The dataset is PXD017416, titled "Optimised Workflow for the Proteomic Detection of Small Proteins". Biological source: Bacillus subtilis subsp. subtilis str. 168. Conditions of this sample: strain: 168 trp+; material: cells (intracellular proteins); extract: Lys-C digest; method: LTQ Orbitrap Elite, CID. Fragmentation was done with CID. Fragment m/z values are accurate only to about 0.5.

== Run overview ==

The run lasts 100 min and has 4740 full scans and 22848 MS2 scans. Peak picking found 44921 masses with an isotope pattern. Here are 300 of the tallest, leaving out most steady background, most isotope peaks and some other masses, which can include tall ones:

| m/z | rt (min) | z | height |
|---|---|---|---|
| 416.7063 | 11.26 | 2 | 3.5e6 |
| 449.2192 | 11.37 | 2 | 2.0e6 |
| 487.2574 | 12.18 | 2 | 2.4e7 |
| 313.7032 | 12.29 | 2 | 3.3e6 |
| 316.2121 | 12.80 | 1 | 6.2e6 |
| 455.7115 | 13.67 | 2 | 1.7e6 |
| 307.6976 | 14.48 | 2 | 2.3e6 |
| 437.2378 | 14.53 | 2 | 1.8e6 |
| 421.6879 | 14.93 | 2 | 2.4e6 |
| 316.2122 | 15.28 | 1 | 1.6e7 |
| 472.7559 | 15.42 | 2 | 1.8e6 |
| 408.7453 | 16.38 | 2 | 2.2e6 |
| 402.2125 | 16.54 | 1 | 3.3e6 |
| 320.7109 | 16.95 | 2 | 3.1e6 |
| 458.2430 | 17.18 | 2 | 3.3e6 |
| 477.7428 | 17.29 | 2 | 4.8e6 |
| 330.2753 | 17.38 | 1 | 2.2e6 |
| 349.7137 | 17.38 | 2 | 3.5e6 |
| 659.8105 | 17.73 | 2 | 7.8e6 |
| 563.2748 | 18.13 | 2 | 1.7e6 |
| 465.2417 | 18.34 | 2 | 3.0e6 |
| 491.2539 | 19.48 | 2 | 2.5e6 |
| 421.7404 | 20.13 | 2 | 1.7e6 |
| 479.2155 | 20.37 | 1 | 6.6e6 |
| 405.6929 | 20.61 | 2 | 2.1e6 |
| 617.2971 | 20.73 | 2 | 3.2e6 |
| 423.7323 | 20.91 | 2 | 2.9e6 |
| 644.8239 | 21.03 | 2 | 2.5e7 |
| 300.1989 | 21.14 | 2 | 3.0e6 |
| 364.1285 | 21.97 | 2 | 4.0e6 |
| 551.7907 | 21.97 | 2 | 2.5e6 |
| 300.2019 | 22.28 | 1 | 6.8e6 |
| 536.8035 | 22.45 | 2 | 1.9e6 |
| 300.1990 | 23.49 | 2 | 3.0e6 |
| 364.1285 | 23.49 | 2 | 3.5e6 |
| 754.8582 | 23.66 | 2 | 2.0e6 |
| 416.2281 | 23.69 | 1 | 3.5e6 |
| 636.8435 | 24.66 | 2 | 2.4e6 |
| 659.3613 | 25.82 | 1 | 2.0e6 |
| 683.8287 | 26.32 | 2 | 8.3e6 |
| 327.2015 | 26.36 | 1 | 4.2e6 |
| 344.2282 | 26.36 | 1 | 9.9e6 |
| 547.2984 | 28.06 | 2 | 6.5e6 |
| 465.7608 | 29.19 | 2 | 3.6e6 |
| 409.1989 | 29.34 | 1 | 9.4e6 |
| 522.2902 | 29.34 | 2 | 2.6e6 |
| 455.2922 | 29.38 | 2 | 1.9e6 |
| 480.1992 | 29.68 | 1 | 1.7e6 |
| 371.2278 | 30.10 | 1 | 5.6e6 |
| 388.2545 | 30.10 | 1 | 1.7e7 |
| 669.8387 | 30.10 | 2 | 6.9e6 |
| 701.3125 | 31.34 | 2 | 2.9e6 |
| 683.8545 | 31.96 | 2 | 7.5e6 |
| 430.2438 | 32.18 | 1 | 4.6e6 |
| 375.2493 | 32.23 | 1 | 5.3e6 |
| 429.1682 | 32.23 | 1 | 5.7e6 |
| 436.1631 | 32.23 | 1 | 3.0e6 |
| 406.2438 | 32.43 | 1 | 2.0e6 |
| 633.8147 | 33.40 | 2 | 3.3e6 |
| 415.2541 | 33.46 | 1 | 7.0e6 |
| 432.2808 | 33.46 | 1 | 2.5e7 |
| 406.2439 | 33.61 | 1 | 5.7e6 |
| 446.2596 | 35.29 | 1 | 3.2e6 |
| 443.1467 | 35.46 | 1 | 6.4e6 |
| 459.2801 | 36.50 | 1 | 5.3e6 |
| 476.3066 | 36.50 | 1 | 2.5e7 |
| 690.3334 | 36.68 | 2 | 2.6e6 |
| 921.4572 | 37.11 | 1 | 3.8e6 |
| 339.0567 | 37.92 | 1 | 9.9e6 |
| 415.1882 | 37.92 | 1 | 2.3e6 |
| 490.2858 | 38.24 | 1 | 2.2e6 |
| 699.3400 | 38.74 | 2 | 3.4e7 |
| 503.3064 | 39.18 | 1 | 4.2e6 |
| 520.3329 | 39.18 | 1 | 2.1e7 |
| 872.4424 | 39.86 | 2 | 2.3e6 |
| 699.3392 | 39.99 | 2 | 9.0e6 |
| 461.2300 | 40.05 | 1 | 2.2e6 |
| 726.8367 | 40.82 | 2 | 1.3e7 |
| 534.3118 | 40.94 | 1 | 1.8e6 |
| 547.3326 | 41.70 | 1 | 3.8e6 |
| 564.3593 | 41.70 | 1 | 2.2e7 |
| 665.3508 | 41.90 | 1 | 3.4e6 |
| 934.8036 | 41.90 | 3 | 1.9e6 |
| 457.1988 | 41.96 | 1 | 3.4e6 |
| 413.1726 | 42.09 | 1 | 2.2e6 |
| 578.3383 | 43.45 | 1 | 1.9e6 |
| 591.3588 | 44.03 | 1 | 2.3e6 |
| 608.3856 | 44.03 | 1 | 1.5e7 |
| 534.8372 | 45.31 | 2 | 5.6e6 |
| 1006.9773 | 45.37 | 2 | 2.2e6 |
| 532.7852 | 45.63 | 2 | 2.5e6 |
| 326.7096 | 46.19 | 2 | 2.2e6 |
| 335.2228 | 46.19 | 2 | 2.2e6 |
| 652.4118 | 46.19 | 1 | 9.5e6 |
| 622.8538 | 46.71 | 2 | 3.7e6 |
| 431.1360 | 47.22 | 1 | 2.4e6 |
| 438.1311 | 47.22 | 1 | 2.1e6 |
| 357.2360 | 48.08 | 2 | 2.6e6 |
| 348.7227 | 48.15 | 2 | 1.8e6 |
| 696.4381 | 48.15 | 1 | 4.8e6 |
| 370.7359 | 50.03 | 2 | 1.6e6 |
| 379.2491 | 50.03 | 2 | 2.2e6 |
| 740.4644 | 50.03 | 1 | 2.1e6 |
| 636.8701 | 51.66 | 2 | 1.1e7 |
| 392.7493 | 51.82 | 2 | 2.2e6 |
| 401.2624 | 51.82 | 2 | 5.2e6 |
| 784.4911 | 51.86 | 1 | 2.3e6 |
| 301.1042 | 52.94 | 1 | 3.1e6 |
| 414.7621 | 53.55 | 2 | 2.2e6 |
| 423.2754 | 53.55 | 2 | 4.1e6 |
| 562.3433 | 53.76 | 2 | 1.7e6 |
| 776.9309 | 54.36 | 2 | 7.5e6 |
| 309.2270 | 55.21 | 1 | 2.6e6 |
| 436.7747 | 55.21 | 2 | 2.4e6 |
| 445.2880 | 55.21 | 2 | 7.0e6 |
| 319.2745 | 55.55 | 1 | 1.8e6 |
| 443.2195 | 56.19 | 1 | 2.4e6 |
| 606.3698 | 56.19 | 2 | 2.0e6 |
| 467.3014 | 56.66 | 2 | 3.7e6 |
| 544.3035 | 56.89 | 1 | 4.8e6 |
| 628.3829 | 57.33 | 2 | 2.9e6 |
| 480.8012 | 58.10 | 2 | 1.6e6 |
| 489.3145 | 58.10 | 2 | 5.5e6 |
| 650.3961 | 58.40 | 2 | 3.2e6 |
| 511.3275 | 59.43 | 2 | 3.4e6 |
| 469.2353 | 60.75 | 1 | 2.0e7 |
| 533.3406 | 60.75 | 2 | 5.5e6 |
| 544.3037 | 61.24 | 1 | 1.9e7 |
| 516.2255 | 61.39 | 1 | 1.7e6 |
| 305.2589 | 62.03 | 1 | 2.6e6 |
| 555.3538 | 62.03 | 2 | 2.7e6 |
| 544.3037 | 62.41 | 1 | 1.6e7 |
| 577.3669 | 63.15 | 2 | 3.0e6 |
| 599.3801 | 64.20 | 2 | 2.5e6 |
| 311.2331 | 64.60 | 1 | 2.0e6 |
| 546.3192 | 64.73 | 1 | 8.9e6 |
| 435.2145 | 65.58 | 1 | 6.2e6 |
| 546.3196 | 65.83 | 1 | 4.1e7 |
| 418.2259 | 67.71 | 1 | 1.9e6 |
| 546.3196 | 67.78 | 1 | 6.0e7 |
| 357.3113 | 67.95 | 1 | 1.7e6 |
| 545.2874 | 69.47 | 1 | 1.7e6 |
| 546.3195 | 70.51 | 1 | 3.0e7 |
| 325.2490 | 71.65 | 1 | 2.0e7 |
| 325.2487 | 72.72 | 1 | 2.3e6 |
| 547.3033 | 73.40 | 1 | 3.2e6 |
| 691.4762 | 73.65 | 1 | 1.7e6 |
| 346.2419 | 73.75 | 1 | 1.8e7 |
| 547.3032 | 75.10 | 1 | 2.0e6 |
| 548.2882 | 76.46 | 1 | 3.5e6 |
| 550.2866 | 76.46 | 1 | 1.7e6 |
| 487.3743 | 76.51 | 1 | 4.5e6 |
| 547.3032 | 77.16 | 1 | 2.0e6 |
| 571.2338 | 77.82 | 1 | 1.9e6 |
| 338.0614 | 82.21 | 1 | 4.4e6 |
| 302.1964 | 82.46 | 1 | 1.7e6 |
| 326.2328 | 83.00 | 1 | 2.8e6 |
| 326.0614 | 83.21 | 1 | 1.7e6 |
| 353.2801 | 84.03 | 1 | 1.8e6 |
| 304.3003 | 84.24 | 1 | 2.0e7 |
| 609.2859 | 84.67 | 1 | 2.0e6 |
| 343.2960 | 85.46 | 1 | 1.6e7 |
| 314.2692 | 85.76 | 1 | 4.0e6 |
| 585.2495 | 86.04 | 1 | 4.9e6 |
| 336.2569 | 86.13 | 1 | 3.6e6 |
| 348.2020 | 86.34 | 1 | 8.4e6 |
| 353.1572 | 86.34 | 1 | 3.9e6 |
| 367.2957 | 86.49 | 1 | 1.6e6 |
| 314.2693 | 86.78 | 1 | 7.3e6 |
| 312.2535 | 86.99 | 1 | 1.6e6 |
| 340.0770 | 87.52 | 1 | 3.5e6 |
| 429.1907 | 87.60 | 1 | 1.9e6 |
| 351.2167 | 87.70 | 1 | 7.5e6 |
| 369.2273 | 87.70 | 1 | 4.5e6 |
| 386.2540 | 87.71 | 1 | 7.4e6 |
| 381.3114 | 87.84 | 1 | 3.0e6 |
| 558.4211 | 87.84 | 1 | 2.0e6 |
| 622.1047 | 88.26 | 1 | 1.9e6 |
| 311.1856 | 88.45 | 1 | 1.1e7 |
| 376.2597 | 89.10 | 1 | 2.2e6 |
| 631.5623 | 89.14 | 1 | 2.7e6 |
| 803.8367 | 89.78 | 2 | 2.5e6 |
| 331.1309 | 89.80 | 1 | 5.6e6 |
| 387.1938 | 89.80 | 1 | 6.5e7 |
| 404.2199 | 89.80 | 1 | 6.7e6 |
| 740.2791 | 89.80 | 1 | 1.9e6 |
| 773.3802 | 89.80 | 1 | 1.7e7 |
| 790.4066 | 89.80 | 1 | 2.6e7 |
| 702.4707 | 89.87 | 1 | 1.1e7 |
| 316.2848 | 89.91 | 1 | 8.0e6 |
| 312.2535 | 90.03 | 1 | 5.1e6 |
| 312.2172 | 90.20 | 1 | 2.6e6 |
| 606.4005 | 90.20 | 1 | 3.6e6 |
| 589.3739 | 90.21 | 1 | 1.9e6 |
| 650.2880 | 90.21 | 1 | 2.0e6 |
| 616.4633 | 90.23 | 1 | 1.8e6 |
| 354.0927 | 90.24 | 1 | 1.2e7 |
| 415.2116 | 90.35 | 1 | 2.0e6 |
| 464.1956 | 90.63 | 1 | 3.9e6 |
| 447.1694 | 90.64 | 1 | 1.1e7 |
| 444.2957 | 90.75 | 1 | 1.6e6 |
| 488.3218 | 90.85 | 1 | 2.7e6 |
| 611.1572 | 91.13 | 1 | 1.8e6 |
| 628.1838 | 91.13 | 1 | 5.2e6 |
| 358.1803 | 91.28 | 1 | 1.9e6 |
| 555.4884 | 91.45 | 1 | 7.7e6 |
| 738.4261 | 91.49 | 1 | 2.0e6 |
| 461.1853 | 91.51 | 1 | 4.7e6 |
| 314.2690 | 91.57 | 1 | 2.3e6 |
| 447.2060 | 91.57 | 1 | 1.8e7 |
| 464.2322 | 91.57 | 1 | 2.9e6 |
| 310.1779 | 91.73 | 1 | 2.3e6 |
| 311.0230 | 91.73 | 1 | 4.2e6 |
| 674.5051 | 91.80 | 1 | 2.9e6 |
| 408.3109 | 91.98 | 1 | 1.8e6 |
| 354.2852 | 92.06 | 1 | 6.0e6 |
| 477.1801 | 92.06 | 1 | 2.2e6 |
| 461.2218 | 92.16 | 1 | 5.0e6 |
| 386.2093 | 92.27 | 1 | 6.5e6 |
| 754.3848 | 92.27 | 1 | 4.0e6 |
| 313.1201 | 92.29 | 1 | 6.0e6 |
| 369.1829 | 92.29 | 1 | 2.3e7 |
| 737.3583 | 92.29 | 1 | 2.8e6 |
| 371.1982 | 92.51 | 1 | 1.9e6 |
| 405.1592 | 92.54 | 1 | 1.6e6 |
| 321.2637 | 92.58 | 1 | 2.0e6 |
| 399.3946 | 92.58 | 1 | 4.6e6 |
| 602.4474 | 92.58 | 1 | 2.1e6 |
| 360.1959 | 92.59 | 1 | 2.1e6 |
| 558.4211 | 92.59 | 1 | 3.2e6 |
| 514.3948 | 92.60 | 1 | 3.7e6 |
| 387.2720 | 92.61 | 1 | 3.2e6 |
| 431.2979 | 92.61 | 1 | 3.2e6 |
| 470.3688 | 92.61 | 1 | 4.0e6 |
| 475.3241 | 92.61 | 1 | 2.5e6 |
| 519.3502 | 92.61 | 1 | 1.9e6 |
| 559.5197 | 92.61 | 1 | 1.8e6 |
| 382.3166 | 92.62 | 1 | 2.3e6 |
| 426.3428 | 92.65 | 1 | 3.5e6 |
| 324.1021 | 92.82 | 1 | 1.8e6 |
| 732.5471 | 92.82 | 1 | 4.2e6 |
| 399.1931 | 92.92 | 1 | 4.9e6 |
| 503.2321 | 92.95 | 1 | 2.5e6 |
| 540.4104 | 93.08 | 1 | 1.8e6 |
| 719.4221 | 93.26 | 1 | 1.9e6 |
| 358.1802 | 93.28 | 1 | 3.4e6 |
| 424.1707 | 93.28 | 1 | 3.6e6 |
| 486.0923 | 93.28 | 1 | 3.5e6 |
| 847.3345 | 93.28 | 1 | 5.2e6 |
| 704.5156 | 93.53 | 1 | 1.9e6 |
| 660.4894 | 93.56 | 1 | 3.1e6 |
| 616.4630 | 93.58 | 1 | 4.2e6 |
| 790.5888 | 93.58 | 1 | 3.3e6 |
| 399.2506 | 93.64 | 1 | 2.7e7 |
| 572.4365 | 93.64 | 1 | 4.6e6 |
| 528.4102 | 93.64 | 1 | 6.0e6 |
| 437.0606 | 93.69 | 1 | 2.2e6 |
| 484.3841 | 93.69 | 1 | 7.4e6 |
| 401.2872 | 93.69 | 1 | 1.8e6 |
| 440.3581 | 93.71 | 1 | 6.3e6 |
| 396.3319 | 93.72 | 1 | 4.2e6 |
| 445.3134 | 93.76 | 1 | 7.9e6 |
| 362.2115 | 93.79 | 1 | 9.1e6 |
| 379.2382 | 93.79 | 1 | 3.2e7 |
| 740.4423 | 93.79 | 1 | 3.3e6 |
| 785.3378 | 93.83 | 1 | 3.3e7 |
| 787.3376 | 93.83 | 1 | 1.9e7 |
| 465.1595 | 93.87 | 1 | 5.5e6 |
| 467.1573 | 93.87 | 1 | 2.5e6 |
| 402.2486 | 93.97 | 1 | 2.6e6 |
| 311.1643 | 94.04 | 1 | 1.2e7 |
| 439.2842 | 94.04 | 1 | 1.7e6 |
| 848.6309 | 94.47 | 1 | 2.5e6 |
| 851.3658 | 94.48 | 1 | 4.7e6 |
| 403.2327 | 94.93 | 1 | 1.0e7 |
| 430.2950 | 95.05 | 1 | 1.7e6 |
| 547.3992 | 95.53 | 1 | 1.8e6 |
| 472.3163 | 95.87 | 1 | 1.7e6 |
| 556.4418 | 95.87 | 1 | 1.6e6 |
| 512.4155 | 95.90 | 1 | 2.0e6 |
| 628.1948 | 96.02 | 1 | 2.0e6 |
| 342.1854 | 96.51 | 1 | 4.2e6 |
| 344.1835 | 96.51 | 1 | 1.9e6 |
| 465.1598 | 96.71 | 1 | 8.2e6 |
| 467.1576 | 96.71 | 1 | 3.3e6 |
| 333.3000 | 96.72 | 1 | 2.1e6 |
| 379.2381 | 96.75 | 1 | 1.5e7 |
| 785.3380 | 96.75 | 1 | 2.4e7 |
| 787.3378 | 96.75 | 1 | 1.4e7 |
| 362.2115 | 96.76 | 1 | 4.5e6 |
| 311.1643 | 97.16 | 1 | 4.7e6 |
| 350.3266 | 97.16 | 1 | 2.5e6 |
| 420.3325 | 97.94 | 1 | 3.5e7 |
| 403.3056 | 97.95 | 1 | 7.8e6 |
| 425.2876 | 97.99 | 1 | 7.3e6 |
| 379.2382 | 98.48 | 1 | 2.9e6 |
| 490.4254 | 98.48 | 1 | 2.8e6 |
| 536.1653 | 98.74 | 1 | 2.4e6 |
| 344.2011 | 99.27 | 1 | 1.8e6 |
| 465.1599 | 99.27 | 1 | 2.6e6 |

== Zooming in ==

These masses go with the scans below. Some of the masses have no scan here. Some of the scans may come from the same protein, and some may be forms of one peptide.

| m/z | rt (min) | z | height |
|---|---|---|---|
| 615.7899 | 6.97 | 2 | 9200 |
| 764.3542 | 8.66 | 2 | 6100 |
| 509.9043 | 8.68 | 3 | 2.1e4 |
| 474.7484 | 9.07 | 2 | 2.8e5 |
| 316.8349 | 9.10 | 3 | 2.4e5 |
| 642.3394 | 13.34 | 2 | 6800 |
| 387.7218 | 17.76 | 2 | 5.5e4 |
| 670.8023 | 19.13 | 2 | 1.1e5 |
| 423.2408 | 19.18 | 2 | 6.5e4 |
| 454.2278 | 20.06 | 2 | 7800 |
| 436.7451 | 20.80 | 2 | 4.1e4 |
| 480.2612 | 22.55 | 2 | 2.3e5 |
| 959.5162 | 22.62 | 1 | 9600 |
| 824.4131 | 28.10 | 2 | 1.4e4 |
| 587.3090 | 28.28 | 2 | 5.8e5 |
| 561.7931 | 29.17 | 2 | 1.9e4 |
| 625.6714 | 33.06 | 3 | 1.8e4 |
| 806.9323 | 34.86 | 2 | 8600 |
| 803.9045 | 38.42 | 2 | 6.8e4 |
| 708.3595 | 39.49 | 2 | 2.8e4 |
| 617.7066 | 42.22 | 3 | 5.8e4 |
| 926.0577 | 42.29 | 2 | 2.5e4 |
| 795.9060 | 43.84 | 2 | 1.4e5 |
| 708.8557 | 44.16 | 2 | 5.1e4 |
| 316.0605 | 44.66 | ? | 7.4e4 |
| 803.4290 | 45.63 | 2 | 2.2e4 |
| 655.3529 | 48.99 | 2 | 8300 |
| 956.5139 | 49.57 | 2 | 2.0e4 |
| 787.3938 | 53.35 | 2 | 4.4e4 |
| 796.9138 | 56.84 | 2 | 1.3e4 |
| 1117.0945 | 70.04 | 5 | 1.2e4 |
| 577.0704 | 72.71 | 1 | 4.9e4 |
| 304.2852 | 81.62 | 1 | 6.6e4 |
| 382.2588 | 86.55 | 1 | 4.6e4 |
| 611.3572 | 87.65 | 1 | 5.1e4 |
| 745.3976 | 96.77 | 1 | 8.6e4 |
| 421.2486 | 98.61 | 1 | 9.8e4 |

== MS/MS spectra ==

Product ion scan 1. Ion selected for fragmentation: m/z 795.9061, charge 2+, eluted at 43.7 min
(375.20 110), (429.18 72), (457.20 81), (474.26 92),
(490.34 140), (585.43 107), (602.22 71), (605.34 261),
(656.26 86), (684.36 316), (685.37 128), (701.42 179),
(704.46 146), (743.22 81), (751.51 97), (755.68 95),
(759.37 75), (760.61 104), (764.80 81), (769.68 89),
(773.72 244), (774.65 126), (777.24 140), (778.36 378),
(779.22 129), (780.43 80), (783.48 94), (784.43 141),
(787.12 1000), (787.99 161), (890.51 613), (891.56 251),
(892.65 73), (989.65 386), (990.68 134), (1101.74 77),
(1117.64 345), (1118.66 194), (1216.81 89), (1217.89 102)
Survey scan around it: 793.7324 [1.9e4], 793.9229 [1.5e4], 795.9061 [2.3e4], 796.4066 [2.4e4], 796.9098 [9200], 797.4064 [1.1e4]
Fragment ions: {"y4": 490.34, "y5": 605.34, "y6": 704.46, "y8": 890.51, "y9": 989.65, "y10": 1117.64, "y11": 1216.81, "b3": 375.20, "b4": 474.26, "b5": 602.22, "b6": 701.42, "b10": 1101.74, "b4-NH3": 457.20, "b5-NH3": 585.43, "b6-NH3": 684.36, "b7-NH3": 783.48, "prec-H2O++": 787.12, "b6-NH3 M+1": 685.37, "y8 M+1": 891.56, "y9 M+1": 990.68, "y10 M+1": 1118.66}
Best candidate: QDMVQVVSVDELTK
Match confidence: 99%
Competing matches: none close
From: Menaquinol:cytochrome c reductase iron-sulfur subunit (qcrA, P46911)

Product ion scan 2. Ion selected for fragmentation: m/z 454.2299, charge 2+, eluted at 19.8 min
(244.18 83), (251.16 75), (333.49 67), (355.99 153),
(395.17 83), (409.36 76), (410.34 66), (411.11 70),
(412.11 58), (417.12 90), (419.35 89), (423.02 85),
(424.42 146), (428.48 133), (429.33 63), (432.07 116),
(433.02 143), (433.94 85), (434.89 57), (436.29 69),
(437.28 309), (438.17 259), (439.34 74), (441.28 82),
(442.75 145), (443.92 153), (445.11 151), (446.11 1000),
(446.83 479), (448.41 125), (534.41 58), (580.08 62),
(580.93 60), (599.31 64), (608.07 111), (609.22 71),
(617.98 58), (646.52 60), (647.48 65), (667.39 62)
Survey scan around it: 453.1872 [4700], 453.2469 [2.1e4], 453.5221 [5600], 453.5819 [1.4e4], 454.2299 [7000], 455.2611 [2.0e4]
Fragment ions: {"b4": 446.11, "b2-H2O or y2-H2O": 244.18}
Best candidate: FNALEADK
Match confidence: 75%
Competing matches: none close
From: Phage protein (B4122_3727, A0AAP1DYP4), if the peptide is right

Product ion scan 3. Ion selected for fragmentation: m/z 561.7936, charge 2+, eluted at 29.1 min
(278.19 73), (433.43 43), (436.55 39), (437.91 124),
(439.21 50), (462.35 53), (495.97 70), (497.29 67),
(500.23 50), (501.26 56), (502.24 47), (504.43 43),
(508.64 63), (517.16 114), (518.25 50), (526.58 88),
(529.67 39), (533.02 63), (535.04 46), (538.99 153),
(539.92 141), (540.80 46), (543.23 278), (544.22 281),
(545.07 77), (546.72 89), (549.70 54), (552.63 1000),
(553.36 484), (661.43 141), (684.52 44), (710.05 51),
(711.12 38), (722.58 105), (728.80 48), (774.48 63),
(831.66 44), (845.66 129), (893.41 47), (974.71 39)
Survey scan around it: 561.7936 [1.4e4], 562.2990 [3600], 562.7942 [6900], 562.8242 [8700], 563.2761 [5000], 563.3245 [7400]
Fragment ions: {"y4": 433.43, "y6": 661.43, "y7": 774.48, "y8": 845.66, "b2": 278.19, "b4": 462.35, "prec-H2O++": 552.63}
Best candidate: YNAIDLATNK
Match confidence: 99%
Competing matches: none close
From: Ribosome hibernation promotion factor (yvyD, P28368)

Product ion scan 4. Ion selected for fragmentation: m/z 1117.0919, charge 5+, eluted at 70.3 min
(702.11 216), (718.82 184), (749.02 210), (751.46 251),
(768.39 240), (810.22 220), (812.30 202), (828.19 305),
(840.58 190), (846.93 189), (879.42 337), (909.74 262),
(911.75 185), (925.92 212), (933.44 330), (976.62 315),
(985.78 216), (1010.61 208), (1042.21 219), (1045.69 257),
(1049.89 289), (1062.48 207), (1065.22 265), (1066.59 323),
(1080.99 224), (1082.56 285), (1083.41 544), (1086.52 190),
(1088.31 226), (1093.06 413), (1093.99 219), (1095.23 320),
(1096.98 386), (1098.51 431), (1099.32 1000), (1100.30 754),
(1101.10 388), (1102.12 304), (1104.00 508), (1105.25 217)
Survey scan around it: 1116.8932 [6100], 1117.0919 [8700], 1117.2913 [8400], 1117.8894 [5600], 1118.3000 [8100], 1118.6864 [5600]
Fragment ions: none made
Best candidate: no confident match

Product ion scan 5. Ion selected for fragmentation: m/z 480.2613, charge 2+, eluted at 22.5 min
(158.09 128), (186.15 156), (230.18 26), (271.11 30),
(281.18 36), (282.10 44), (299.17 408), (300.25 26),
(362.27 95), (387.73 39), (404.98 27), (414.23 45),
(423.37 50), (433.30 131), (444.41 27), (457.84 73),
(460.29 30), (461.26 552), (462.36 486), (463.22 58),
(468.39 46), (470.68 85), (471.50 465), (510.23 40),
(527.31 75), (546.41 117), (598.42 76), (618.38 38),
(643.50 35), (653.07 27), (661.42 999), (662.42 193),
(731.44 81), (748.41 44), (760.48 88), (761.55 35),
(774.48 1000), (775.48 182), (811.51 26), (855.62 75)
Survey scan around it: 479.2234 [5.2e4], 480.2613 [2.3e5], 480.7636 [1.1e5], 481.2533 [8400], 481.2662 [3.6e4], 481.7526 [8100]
Relative to scan 3, this peptide measures about 163.06 Da lighter. Recurring here: that scan's y4, y6 and y7. Shifted by that mass: scan 3's b4 to 299.17 (b3 here).
Fragment ions: {"y3": 362.27, "y4": 433.30, "y5": 546.41, "y6": 661.42, "y7": 774.48, "y7++": 387.73, "y8++": 423.37, "b2": 186.15, "b3": 299.17, "b4": 414.23, "b5": 527.31, "b6": 598.42, "y6-H2O": 643.50, "b3-H2O": 281.18, "b3-NH3": 282.10, "b5-NH3": 510.23, "a2": 158.09, "prec-H2O++": 471.50, "y6 M+1": 662.42, "y7 M+1": 775.48}
Best candidate: NAIDLATNK
Match confidence: 99%
Competing matches: none close
From: Ribosome hibernation promotion factor (yvyD, P28368)

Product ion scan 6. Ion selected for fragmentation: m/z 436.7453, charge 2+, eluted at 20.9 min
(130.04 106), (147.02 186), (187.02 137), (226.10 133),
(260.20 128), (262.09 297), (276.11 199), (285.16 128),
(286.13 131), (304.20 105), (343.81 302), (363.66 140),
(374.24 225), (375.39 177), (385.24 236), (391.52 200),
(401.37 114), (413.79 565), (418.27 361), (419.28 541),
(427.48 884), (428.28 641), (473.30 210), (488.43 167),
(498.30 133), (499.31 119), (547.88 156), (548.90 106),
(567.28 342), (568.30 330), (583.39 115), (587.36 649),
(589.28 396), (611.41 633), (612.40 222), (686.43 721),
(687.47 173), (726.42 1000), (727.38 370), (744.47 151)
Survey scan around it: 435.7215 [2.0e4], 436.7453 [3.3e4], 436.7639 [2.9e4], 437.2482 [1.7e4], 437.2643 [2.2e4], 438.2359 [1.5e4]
Fragment ions: {"y1": 147.02, "y2": 260.20, "y3": 374.24, "y4": 473.30, "y5": 587.36, "y6": 686.43, "y6++": 343.81, "y7++": 401.37, "b2": 187.02, "b3": 286.13, "b7": 726.42, "y1-NH3": 130.04, "prec-H2O++": 427.48, "y6 M+1": 687.47, "b7 M+1": 727.38}
Best candidate: ADVNVNLK
Match confidence: 99%
Competing matches: none close
From: Ribosome hibernation promotion factor (yvyD, P28368)

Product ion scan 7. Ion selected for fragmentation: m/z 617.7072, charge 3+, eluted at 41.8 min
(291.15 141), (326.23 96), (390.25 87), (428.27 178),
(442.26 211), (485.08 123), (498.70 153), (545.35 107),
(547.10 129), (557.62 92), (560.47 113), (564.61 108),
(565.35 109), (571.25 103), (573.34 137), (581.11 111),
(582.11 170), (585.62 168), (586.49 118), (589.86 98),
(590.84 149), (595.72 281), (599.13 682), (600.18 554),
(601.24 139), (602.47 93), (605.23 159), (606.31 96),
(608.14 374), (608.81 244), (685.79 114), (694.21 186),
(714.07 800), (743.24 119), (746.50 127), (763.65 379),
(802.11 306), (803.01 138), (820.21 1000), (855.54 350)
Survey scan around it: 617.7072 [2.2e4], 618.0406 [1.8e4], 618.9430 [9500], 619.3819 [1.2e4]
Fragment ions: {"y8": 855.54, "y8++": 428.27, "y9++": 485.08, "y13++": 685.79, "y14++": 714.07, "y15++": 763.65, "y16++": 820.21, "b3": 326.23, "b10++": 498.70, "b9++ or y4-H2O": 442.26}
Best candidate: VILVGGSTRIPAVQEAIK
Match confidence: 90%
Competing matches: none close
From: Chaperone protein DnaK (dnaK, P17820)

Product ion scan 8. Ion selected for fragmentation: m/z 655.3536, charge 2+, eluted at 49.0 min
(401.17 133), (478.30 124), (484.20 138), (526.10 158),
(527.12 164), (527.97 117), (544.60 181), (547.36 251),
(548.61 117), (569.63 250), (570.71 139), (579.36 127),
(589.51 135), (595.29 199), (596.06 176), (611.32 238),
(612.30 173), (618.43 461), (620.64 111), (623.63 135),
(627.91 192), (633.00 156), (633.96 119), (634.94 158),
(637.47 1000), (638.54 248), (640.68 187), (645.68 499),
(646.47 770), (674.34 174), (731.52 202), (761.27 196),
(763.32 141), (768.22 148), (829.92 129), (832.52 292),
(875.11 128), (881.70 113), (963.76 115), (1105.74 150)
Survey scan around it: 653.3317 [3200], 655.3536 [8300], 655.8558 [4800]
Fragment ions: {"y5": 547.36, "y6": 618.43, "y7": 731.52, "y8": 832.52, "y11": 1105.74, "b5": 478.30, "b6": 579.36, "b8": 763.32, "b7-H2O": 674.34, "prec-H2O++": 646.47}
Best candidate: GFSDATIASLISK
Match confidence: 99%
Competing matches: none close
From: Carbamoyl phosphate synthase arginine-specific large chain (carB, P18185)

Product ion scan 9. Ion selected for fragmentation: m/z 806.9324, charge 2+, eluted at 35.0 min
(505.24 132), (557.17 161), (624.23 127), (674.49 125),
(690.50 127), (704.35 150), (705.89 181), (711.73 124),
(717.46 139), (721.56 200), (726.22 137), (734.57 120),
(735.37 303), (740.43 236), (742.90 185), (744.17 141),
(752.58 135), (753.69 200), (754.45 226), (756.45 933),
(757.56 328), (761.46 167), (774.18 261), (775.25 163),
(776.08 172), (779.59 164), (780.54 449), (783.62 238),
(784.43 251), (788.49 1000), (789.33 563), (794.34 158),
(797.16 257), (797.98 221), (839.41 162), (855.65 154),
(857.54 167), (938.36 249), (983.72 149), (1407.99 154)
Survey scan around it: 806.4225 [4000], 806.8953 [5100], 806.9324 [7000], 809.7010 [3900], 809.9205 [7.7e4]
Fragment ions: {"y8": 756.45, "y9": 855.65, "y10": 983.72, "b9": 857.54, "b8-H2O": 740.43, "b9-H2O": 839.41, "y8 M+1": 757.56}
Best candidate: TGTGQ[Deamidated]LAQVPGVEVAGK
Match confidence: 50%
Competing matches: TGTGQLAQ[Deamidated]VPGVEVAGK (prob. 5%)
From: Penicillin-binding protein 1A/1B (ponA, P39793), if the peptide is right

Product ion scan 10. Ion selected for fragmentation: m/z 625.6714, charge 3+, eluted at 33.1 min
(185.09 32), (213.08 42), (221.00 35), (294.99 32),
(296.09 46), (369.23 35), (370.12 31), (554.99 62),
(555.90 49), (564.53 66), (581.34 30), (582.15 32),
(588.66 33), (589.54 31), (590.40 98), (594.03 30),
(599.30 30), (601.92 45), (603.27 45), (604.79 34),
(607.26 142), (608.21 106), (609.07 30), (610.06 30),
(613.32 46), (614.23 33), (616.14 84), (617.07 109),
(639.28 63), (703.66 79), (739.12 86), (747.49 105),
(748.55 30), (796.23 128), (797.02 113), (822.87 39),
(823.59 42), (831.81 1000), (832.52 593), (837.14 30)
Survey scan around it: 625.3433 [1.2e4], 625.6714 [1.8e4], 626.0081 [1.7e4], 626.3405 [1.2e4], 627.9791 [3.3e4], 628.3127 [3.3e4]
Fragment ions: {"y7": 747.49, "y13++": 703.66, "y14++": 739.12, "y15++": 796.23, "y16++": 831.81, "b2": 213.08, "b6": 599.30, "b12++": 613.32, "b6-H2O": 581.34, "a2": 185.09, "y7 M+1": 748.55}
Best candidate: VIAN[Deamidated]AEGNRTTPSVVAFK
Match confidence: 75%
Competing matches: VIANAEGN[Deamidated]RTTPSVVAFK (prob. 10%)
From: Chaperone protein DnaK (dnaK, P17820)

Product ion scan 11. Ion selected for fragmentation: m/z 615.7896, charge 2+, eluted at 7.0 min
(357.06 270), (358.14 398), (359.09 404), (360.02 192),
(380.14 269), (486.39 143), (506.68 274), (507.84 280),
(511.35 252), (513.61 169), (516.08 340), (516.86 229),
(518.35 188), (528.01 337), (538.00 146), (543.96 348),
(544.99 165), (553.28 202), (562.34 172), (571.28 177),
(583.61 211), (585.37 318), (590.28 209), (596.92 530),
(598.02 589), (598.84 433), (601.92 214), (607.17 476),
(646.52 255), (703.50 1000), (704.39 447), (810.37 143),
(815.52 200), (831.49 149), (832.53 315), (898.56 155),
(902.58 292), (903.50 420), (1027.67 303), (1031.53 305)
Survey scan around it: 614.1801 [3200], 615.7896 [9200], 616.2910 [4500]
Fragment ions: {"y5": 518.35, "y7": 646.52, "y8": 703.50, "y9": 832.53, "y10": 903.50, "y11": 1031.53, "b6": 585.37, "b10": 898.56, "b11": 1027.67, "y9-NH3": 815.52, "b5-NH3": 511.35, "b9-NH3": 810.37, "prec-H2O++": 607.17, "y8 M+1": 704.39}
Best candidate: AQQAQ[Deamidated]GGANAEGK
Match confidence: 65%
Competing matches: AQQ[Deamidated]AQGGANAEGK (prob. 25%); AQ[Deamidated]QAQGGANAEGK (prob. 5%)
From: Chaperone protein DnaK (dnaK, P17820)

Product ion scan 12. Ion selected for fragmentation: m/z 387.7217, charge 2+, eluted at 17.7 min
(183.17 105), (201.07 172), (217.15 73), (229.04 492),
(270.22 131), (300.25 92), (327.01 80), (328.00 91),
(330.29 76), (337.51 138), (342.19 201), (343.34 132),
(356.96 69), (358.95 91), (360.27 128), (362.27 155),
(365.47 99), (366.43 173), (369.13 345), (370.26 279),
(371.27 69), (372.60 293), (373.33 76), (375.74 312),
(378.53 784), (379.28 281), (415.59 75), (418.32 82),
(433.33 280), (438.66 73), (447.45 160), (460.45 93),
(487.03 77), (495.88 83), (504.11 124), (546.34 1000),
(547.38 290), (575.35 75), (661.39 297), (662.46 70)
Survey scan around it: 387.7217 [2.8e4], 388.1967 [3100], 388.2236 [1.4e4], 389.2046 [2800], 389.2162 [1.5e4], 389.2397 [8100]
Relative to scan 5, this peptide measures about 185.08 Da lighter. Shared peaks include that scan's y3, y4, y5 and y6. Shifted by that mass: that scan's b4 to 229.04 (b2 here), b5 to 342.19 (b3 here).
Fragment ions: {"y3": 362.27, "y4": 433.33, "y4++": 217.15, "y5": 546.34, "y6": 661.39, "b2": 229.04, "b3": 342.19, "a2": 201.07, "prec-H2O++": 378.53, "y5 M+1": 547.38, "y6 M+1": 662.46}
Best candidate: IDLATNK
Match confidence: 95%
Competing matches: none close
From: Ribosome hibernation promotion factor (yvyD, P28368)

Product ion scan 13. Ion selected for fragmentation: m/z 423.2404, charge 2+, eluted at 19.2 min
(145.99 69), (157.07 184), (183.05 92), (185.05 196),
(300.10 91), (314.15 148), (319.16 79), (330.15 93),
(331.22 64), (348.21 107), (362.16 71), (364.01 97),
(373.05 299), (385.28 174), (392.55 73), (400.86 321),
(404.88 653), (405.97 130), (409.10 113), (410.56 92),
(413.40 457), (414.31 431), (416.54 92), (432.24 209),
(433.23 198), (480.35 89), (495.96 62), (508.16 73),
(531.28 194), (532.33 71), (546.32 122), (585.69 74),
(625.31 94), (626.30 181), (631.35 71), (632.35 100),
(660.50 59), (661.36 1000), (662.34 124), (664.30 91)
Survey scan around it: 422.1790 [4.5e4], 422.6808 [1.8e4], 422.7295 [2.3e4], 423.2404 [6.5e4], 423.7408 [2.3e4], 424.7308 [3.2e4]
Against scan 12, this peptide measures about 71.04 Da heavier. Recurring here: that scan's y3, y4, y5 and y6. Shifted by that mass: that scan's b2 to 300.10 (b3 here), b3 to 413.40 (b4 here).
Fragment ions: {"y3": 362.16, "y4": 433.23, "y5": 546.32, "y6": 661.36, "b2": 185.05, "b3": 300.10, "b4": 413.40, "a2": 157.07, "a4": 385.28, "y6 M+1": 662.34}
Best candidate: AIDLATNK
Match confidence: 99%
Competing matches: none close
From: Ribosome hibernation promotion factor (yvyD, P28368)

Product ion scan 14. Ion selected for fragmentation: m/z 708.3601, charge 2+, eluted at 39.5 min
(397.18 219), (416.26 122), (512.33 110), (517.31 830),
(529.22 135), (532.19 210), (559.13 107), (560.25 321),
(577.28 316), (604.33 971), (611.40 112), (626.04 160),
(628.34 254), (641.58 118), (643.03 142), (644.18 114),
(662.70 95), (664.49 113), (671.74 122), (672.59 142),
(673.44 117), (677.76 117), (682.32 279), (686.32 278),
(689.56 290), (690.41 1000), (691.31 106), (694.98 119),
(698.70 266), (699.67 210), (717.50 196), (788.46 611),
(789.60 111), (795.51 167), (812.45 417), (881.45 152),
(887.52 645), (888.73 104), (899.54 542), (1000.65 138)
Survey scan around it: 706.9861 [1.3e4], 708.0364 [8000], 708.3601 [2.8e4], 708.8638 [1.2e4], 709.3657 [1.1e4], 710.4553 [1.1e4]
Fragment ions: {"y4": 517.31, "y5": 604.33, "y6": 717.50, "y7": 788.46, "y8": 887.52, "y9": 1000.65, "b4": 416.26, "b5": 529.22, "b6": 628.34, "b8": 812.45, "b9": 899.54, "b5-NH3": 512.33, "b6-NH3": 611.40, "b7-NH3": 682.32, "b8-NH3": 795.51, "b9-H2O": 881.45, "y7 M+1": 789.60}
Best candidate: NGDEIVALSPIC[Carbamidomethyl]K
Match confidence: 90%
Competing matches: none close
From: Menaquinol:cytochrome c reductase iron-sulfur subunit (qcrA, P46911)

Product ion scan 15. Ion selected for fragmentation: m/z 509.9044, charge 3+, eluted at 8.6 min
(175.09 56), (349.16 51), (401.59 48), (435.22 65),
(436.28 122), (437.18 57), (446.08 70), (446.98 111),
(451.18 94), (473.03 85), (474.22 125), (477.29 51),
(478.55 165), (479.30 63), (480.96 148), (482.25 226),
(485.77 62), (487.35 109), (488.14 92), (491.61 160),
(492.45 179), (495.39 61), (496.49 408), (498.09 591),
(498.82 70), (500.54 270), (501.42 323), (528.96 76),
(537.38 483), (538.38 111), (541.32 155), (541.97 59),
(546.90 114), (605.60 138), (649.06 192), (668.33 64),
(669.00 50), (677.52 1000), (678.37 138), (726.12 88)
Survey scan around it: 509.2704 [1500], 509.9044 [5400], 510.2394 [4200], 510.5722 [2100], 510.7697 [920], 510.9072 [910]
Fragment ions: {"y3": 349.16, "y4": 436.28, "y5": 537.38, "y9++": 498.09, "y10++": 541.32, "y11++": 605.60, "y12++": 649.06, "b9++": 446.98, "b10++": 496.49, "b11++": 546.90, "b10-H2O++": 487.35, "y13++ or b14++": 677.52, "y5 M+1": 538.38}
Best candidate: SSGSQSSRDVTSSSR
Match confidence: 99%
Competing matches: none close
From: Keratin, type I cytoskeletal 14 (KRT14, P02533, Homo sapiens) (or a close relative), a common contaminant

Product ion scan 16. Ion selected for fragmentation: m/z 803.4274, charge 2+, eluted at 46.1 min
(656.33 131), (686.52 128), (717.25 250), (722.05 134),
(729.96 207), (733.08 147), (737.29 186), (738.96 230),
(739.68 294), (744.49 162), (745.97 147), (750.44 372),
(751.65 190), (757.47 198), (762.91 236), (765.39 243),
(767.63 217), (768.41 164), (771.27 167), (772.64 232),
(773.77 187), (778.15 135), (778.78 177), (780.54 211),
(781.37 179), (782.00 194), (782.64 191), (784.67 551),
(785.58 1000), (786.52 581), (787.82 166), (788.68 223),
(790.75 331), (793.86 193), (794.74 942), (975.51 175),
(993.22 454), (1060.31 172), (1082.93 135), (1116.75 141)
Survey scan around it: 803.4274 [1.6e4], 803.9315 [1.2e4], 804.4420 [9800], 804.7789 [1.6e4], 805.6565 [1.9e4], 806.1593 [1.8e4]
Fragment ions: {"y6": 750.44, "y8": 993.22, "y12++": 738.96, "b9": 1116.75, "prec-H2O++": 794.74}
Best candidate: EVRIDENIFTLEK
Match confidence: 90%
Competing matches: none close
From: Uncharacterized protein YtmB (ytmB, O34365)

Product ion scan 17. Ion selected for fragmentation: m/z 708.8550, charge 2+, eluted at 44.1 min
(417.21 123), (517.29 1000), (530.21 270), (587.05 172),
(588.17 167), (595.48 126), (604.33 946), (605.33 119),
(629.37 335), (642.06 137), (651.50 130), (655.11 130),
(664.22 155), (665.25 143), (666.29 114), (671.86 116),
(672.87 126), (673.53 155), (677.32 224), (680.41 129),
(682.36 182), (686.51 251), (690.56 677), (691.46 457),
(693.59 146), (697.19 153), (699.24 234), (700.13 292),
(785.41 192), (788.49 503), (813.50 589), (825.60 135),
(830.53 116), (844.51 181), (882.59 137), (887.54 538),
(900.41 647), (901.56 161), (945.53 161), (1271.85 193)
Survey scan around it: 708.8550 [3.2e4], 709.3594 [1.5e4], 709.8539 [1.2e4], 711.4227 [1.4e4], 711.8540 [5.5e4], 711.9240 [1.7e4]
Compared with scan 14, the neutral mass is about 0.99 Da heavier. Shared peaks include scan 14's y4, y5, y7 and y8.
Fragment ions: {"y4": 517.29, "y5": 604.33, "y7": 788.49, "y8": 887.54, "y12++": 651.50, "b4": 417.21, "b5": 530.21, "b6": 629.37, "b8": 813.50, "b9": 900.41, "b7-H2O": 682.36, "a8": 785.41, "prec-H2O++": 700.13, "y5 M+1": 605.33, "b9 M+1": 901.56}
Best candidate: N[Deamidated]GDEIVALSPIC[Carbamidomethyl]K
Match confidence: 98%
Competing matches: none close
From: Menaquinol:cytochrome c reductase iron-sulfur subunit (qcrA, P46911)

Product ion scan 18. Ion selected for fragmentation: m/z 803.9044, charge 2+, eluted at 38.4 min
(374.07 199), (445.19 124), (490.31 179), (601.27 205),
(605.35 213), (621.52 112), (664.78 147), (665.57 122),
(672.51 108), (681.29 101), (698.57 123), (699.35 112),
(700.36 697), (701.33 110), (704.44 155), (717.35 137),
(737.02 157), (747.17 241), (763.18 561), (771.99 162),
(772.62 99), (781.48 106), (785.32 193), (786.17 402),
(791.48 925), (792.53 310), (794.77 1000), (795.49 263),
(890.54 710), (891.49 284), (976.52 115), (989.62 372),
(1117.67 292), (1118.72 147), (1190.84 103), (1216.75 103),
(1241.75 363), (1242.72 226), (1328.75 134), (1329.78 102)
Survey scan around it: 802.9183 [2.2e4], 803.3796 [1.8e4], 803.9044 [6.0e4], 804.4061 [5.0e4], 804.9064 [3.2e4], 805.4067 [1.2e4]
Relative to scan 1, this peptide measures about 16.00 Da heavier. Recurring here: scan 1's y5, y6, y8, y9, y10 and y11. Shifted by that mass: that scan's b6 to 717.35.
Fragment ions: {"y5": 605.35, "y6": 704.44, "y7": 791.48, "y8": 890.54, "y9": 989.62, "y10": 1117.67, "y11": 1216.75, "b6": 717.35, "b3-NH3": 374.07, "b5-NH3": 601.27, "b6-NH3": 700.36, "y4 or b4": 490.31, "prec-H2O++": 794.77, "b6-NH3 M+1": 701.33, "y7 M+1": 792.53, "y8 M+1": 891.49, "y10 M+1": 1118.72}
Best candidate: QDM[Oxidation]VQVVSVDELTK
Match confidence: 99%
Competing matches: none close
From: Menaquinol:cytochrome c reductase iron-sulfur subunit (qcrA, P46911)

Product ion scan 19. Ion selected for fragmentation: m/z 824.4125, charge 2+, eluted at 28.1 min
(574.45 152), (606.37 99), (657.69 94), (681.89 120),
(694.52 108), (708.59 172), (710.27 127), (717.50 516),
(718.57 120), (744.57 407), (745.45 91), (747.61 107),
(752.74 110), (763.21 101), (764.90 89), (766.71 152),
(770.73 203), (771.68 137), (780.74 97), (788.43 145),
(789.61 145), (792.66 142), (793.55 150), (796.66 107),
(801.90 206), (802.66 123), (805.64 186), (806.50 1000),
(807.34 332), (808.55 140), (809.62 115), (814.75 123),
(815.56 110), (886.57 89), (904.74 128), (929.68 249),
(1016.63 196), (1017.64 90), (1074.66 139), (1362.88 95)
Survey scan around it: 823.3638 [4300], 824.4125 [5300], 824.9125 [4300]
Fragment ions: {"y5": 574.45, "y7": 744.57, "y10": 929.68, "y11": 1016.63, "y15": 1362.88, "y16++": 717.50, "b13": 1074.66, "b11-H2O": 886.57, "y7 M+1": 745.45, "y11 M+1": 1017.64}
Best candidate: TIAGSDSSGGAGIQADLK
Match confidence: 90%
Competing matches: none close
From: Pyridoxine kinase (pdxK, P39610)

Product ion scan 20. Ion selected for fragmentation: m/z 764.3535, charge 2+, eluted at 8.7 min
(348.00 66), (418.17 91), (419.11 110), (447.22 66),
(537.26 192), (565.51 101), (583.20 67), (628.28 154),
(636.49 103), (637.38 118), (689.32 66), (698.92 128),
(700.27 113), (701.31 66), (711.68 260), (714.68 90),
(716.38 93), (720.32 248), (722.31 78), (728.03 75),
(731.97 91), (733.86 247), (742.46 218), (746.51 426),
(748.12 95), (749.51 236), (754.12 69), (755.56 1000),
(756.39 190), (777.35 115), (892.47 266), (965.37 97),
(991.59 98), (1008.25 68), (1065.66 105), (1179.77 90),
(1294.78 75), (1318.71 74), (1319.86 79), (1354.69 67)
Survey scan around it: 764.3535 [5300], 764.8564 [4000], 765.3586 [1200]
Fragment ions: {"y5": 537.26, "y6": 636.49, "b5": 447.22, "b8": 777.35, "b9": 892.47, "b10": 991.59, "b12": 1179.77, "y4-H2O": 418.17, "a8": 749.51, "a5 or y4-NH3": 419.11, "prec-H2O++": 755.56}
Best candidate: SSGSQSSRDVTSSSR
Match confidence: 85%
Competing matches: none close
From: Keratin, type I cytoskeletal 14 (KRT14, P02533, Homo sapiens) (or a close relative), a common contaminant

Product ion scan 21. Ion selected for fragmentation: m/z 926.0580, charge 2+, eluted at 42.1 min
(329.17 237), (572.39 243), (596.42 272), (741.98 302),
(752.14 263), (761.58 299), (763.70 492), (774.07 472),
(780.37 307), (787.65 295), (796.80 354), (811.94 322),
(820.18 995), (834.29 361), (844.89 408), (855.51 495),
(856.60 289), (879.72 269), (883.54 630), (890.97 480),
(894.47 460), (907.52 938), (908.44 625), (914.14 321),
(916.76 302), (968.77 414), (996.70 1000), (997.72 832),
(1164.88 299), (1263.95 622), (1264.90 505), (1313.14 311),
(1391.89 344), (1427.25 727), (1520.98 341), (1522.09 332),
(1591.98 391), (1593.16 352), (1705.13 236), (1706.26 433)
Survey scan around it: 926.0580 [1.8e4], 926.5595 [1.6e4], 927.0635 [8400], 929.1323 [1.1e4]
The same neutral mass as scan 7, at another charge and at about the same time. The peaks in common include scan 7's y8, y15++ and y16++.
Fragment ions: {"y8": 855.51, "y9": 968.77, "y15++": 763.70, "y16++": 820.18, "b9": 883.54, "b10": 996.70, "b12": 1164.88, "b13": 1263.95, "b14": 1391.89, "b15": 1520.98, "b16": 1591.98, "b16++": 796.80, "b17": 1705.13, "b15-H2O++": 752.14, "b16-H2O++": 787.65, "prec-H2O++": 916.76, "y8 M+1": 856.60, "b13 M+1": 1264.90, "b15 M+1": 1522.09, "b16 M+1": 1593.16}
Best candidate: VILVGGSTRIPAVQEAIK
Match confidence: 99%
Competing matches: none close
From: Chaperone protein DnaK (dnaK, P17820)

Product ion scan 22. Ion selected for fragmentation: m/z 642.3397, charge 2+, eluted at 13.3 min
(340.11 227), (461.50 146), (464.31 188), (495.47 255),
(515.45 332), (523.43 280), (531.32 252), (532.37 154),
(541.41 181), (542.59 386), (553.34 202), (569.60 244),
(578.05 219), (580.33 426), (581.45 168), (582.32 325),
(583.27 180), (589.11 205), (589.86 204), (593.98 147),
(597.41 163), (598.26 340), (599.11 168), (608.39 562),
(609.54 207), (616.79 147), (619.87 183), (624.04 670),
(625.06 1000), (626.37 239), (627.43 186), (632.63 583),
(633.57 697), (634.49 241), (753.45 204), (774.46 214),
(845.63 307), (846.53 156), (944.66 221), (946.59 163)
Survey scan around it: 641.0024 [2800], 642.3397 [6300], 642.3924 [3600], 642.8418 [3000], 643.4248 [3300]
Fragment ions: {"y4": 531.32, "y6": 774.46, "y7": 845.63, "y8": 944.66, "y10++": 593.98, "b3": 340.11, "b7": 753.45, "prec-H2O++": 633.57, "y7 M+1": 846.53}
Best candidate: PLEVAQDRNNK
Match confidence: 99%
Competing matches: none close
From: Uncharacterized protein YuaE (yuaE, O32078)

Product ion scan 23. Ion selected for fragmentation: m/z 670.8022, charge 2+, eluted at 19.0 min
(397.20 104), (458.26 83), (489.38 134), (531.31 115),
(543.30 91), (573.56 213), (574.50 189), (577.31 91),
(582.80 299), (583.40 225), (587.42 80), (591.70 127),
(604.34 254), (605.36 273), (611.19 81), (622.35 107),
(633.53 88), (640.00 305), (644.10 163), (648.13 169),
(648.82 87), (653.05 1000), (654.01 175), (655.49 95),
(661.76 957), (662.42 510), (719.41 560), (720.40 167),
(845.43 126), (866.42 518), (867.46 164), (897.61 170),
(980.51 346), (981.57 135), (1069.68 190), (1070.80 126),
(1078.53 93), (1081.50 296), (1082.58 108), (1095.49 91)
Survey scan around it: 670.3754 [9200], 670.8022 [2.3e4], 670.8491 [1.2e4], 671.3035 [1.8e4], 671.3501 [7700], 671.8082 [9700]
Fragment ions: {"y4": 489.38, "y5": 604.34, "y6": 719.41, "y7": 866.42, "y8": 980.51, "y9": 1081.50, "b6": 622.35, "b10": 1095.49, "b5-NH3": 458.26, "b6-NH3": 605.36, "b10-NH3": 1078.53, "prec-H2O++": 661.76, "y6 M+1": 720.40, "y7 M+1": 867.46, "y8 M+1": 981.57, "y9 M+1": 1082.58}
Best candidate: TGTTNFDDNEVK
Match confidence: 99%
Competing matches: none close
From: Penicillin-binding protein 1A/1B (ponA, P39793)

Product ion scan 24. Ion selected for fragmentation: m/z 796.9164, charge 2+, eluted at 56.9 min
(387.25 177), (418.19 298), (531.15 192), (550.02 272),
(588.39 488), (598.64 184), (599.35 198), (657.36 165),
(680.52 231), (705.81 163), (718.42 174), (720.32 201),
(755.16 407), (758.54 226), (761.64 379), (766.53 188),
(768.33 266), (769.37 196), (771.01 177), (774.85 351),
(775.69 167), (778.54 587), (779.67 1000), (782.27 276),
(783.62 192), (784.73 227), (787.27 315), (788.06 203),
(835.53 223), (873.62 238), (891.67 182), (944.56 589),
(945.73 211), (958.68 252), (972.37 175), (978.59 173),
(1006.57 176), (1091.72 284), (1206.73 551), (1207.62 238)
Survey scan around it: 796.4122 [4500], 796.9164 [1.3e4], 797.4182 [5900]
Fragment ions: {"y4": 418.19, "y6": 588.39, "y8": 758.54, "y9": 873.62, "y10": 944.56, "y11": 1091.72, "y12": 1206.73, "b4": 387.25, "b7": 720.32, "b8": 835.53, "y10 M+1": 945.73, "y12 M+1": 1207.62}
Best candidate: DTAVDFAN[Deamidated]GLGLGLTK
Match confidence: 99%
Competing matches: none close
From: Penicillin-binding protein 1A/1B (ponA, P39793)

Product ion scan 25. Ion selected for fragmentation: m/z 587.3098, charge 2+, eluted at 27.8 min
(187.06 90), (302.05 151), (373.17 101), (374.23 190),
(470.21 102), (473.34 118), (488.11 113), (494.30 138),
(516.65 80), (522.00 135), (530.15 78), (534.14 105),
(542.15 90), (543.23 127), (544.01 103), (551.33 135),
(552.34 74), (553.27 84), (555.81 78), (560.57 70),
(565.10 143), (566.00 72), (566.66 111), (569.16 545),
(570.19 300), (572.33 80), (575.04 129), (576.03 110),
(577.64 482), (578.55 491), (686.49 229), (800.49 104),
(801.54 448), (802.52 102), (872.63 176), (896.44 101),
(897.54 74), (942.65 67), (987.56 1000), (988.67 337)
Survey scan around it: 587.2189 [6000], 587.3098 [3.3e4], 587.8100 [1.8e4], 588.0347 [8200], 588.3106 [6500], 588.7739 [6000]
Relative to scan 6, this peptide measures about 301.13 Da heavier. Recurring here: that scan's y3, y4 and y6. Moved by the same mass, divided by the ion's charge: that scan's b2 to 488.11 (b5 here), y6++ to 494.30 (y9++ here).
Fragment ions: {"y3": 374.23, "y4": 473.34, "y6": 686.49, "y7": 801.54, "y8": 872.63, "y9": 987.56, "y9++": 494.30, "b2": 187.06, "b3": 302.05, "b4": 373.17, "b5": 488.11, "b8": 800.49, "b5-H2O": 470.21, "b6-H2O": 569.16, "b9-H2O": 896.44, "prec-H2O++": 578.55, "y7 M+1": 802.52, "y9 M+1": 988.67}
Best candidate: SVDADVNVNLK
Match confidence: 99%
Competing matches: none close
From: Ribosome hibernation promotion factor (yvyD, P28368)

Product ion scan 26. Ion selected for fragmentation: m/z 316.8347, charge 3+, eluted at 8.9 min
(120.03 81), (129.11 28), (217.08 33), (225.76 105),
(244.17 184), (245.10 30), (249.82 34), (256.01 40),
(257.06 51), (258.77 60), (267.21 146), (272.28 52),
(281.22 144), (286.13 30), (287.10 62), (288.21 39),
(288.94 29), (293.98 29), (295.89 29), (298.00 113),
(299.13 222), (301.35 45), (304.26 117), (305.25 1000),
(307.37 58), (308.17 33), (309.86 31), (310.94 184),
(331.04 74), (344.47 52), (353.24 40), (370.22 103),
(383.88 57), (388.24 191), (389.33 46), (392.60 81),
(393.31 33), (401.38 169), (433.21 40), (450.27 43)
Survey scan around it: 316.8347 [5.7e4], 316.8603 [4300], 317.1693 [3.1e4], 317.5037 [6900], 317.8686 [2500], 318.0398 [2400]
Fragment ions: {"y2": 244.17, "y4": 388.24, "y7++": 401.38, "b2": 304.26, "b3": 433.21, "b4++": 281.22, "prec-H2O+++": 310.94, "immonium F": 120.03, "y4 M+1": 389.33}
Best candidate: FREQGSPK
Match confidence: 99%
Competing matches: none close
From: Ribosome hibernation promotion factor (yvyD, P28368)

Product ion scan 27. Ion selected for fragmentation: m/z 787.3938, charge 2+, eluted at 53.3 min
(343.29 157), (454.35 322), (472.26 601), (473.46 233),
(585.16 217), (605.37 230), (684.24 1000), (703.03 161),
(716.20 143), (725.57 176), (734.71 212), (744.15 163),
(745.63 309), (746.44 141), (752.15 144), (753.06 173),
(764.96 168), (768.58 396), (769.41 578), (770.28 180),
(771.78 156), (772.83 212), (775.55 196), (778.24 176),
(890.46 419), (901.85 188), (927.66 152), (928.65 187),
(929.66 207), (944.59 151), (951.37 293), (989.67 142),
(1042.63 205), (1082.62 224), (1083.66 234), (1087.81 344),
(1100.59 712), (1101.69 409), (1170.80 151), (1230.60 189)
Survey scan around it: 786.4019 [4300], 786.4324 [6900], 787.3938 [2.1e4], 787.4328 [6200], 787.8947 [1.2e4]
Against scan 1, this peptide measures about 17.02 Da lighter. The peaks in common include that scan's y5, y8 and y9. Shifted by that mass: that scan's b5 to 585.16, b6 to 684.24.
Fragment ions: {"y5": 605.37, "y8": 890.46, "y9": 989.67, "b5": 585.16, "b6": 684.24, "y3-H2O": 343.29, "y4-H2O": 472.26, "b9-H2O": 951.37, "prec-H2O++": 778.24, "y4-H2O M+1": 473.46}
Best candidate: [Gln->pyro-Glu]-QDMVQVVSVDELTK
Match confidence: 60%
Competing matches: none close
From: Menaquinol:cytochrome c reductase iron-sulfur subunit (qcrA, P46911), if the peptide is right

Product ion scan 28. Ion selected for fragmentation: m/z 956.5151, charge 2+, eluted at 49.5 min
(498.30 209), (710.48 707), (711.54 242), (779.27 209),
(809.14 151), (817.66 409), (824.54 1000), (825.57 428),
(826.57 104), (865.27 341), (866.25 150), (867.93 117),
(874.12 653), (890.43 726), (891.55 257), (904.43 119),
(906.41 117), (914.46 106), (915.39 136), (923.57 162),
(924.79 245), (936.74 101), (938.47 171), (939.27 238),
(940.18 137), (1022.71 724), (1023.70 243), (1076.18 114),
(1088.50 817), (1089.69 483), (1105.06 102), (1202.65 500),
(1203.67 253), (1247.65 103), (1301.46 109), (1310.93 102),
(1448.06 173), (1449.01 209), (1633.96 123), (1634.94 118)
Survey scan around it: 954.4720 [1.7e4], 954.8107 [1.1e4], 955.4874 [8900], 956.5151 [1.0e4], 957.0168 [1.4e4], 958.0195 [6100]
Fragment ions: {"y8": 890.43, "y10": 1088.50, "y11": 1202.65, "b4": 498.30, "b6": 710.48, "b7": 824.54, "b9": 1022.71, "b11": 1247.65, "b15": 1633.96, "b15++": 817.66, "b16++": 874.12, "b6 M+1": 711.54, "b7 M+1": 825.57, "y8 M+1": 891.55, "b9 M+1": 1023.70, "y10 M+1": 1089.69, "y11 M+1": 1203.67, "b15 M+1": 1634.94}
Best candidate: RLIDIVNPTPQTVDALM[Oxidation]
Match confidence: 99%
Competing matches: none close
From: Small ribosomal subunit protein uS10 (rpsJ, P21471)

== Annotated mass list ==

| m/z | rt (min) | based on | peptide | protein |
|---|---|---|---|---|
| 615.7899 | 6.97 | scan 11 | AQQAQ[Deamidated]GGANAEGK (site uncertain) | dnaK |
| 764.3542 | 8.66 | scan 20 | SSGSQSSRDVTSSSR | KRT14 of Homo sapiens (or a close relative), a contaminant |
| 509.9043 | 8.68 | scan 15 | SSGSQSSRDVTSSSR | KRT14 of Homo sapiens (or a close relative), a contaminant |
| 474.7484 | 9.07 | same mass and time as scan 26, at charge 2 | FREQGSPK | yvyD |
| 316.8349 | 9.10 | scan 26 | FREQGSPK | yvyD |
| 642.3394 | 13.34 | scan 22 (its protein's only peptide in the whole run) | PLEVAQDRNNK | yuaE (rests on one peptide) |
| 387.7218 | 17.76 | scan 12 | IDLATNK | yvyD |
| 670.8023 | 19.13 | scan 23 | TGTTNFDDNEVK | ponA |
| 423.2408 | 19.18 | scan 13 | AIDLATNK | yvyD |
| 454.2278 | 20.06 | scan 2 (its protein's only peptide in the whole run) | FNALEADK (uncertain) | Phage protein (A0AAP1DYP4), if the peptide is right (rests on one peptide) |
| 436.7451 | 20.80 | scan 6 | ADVNVNLK | yvyD |
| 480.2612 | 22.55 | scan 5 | NAIDLATNK | yvyD |
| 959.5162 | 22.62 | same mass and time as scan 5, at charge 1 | NAIDLATNK | yvyD |
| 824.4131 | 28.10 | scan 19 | TIAGSDSSGGAGIQADLK | pdxK |
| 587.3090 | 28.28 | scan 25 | SVDADVNVNLK | yvyD |
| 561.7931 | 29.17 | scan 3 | YNAIDLATNK | yvyD |
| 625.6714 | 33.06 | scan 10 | VIAN[Deamidated]AEGNRTTPSVVAFK (site uncertain) | dnaK |
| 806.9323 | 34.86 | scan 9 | TGTGQ[Deamidated]LAQVPGVEVAGK (uncertain) | ponA, if the peptide is right |
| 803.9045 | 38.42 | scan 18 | QDM[Oxidation]VQVVSVDELTK | qcrA |
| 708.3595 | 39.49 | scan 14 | NGDEIVALSPIC[Carbamidomethyl]K | qcrA |
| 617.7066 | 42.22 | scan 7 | VILVGGSTRIPAVQEAIK | dnaK |
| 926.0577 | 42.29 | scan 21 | VILVGGSTRIPAVQEAIK | dnaK |
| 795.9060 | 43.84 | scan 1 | QDMVQVVSVDELTK | qcrA |
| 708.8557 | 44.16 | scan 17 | N[Deamidated]GDEIVALSPIC[Carbamidomethyl]K | qcrA |
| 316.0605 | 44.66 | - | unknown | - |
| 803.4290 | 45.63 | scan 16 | EVRIDENIFTLEK | ytmB |
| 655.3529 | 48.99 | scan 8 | GFSDATIASLISK | carB |
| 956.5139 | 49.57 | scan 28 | RLIDIVNPTPQTVDALM[Oxidation] | rpsJ |
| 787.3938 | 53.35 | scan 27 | [Gln->pyro-Glu]-QDMVQVVSVDELTK (uncertain) | qcrA, if the peptide is right |
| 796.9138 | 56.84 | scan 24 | DTAVDFAN[Deamidated]GLGLGLTK | ponA |
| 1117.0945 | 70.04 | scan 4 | unknown | - |
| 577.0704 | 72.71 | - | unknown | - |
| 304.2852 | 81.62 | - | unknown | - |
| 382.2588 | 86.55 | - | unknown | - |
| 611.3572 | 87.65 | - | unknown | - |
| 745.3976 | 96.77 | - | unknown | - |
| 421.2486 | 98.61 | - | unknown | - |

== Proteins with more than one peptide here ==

- Scans 1, 14, 17 and 18: 2 peptides of Menaquinol:cytochrome c reductase iron-sulfur subunit (qcrA, P46911). These scans cover residues 47-60 and 89-101 of its 167 residues. Scan 27 may belong here too.
- Scans 3, 5, 6, 12, 13, 25 and 26: 7 peptides of Ribosome hibernation promotion factor (yvyD, P28368). These scans cover residues 34-44, 74-83 and 99-106 of its 189 residues.
- Scans 7, 10, 11 and 21: 3 peptides of Chaperone protein DnaK (dnaK, P17820). These scans cover residues 26-43, 307-324 and 579-591 of its 611 residues.
- Scans 23 and 24: 2 peptides of Penicillin-binding protein 1A/1B (ponA, P39793). These scans cover residues 461-476 and 574-585 of its 914 residues. Scan 9 may belong here too.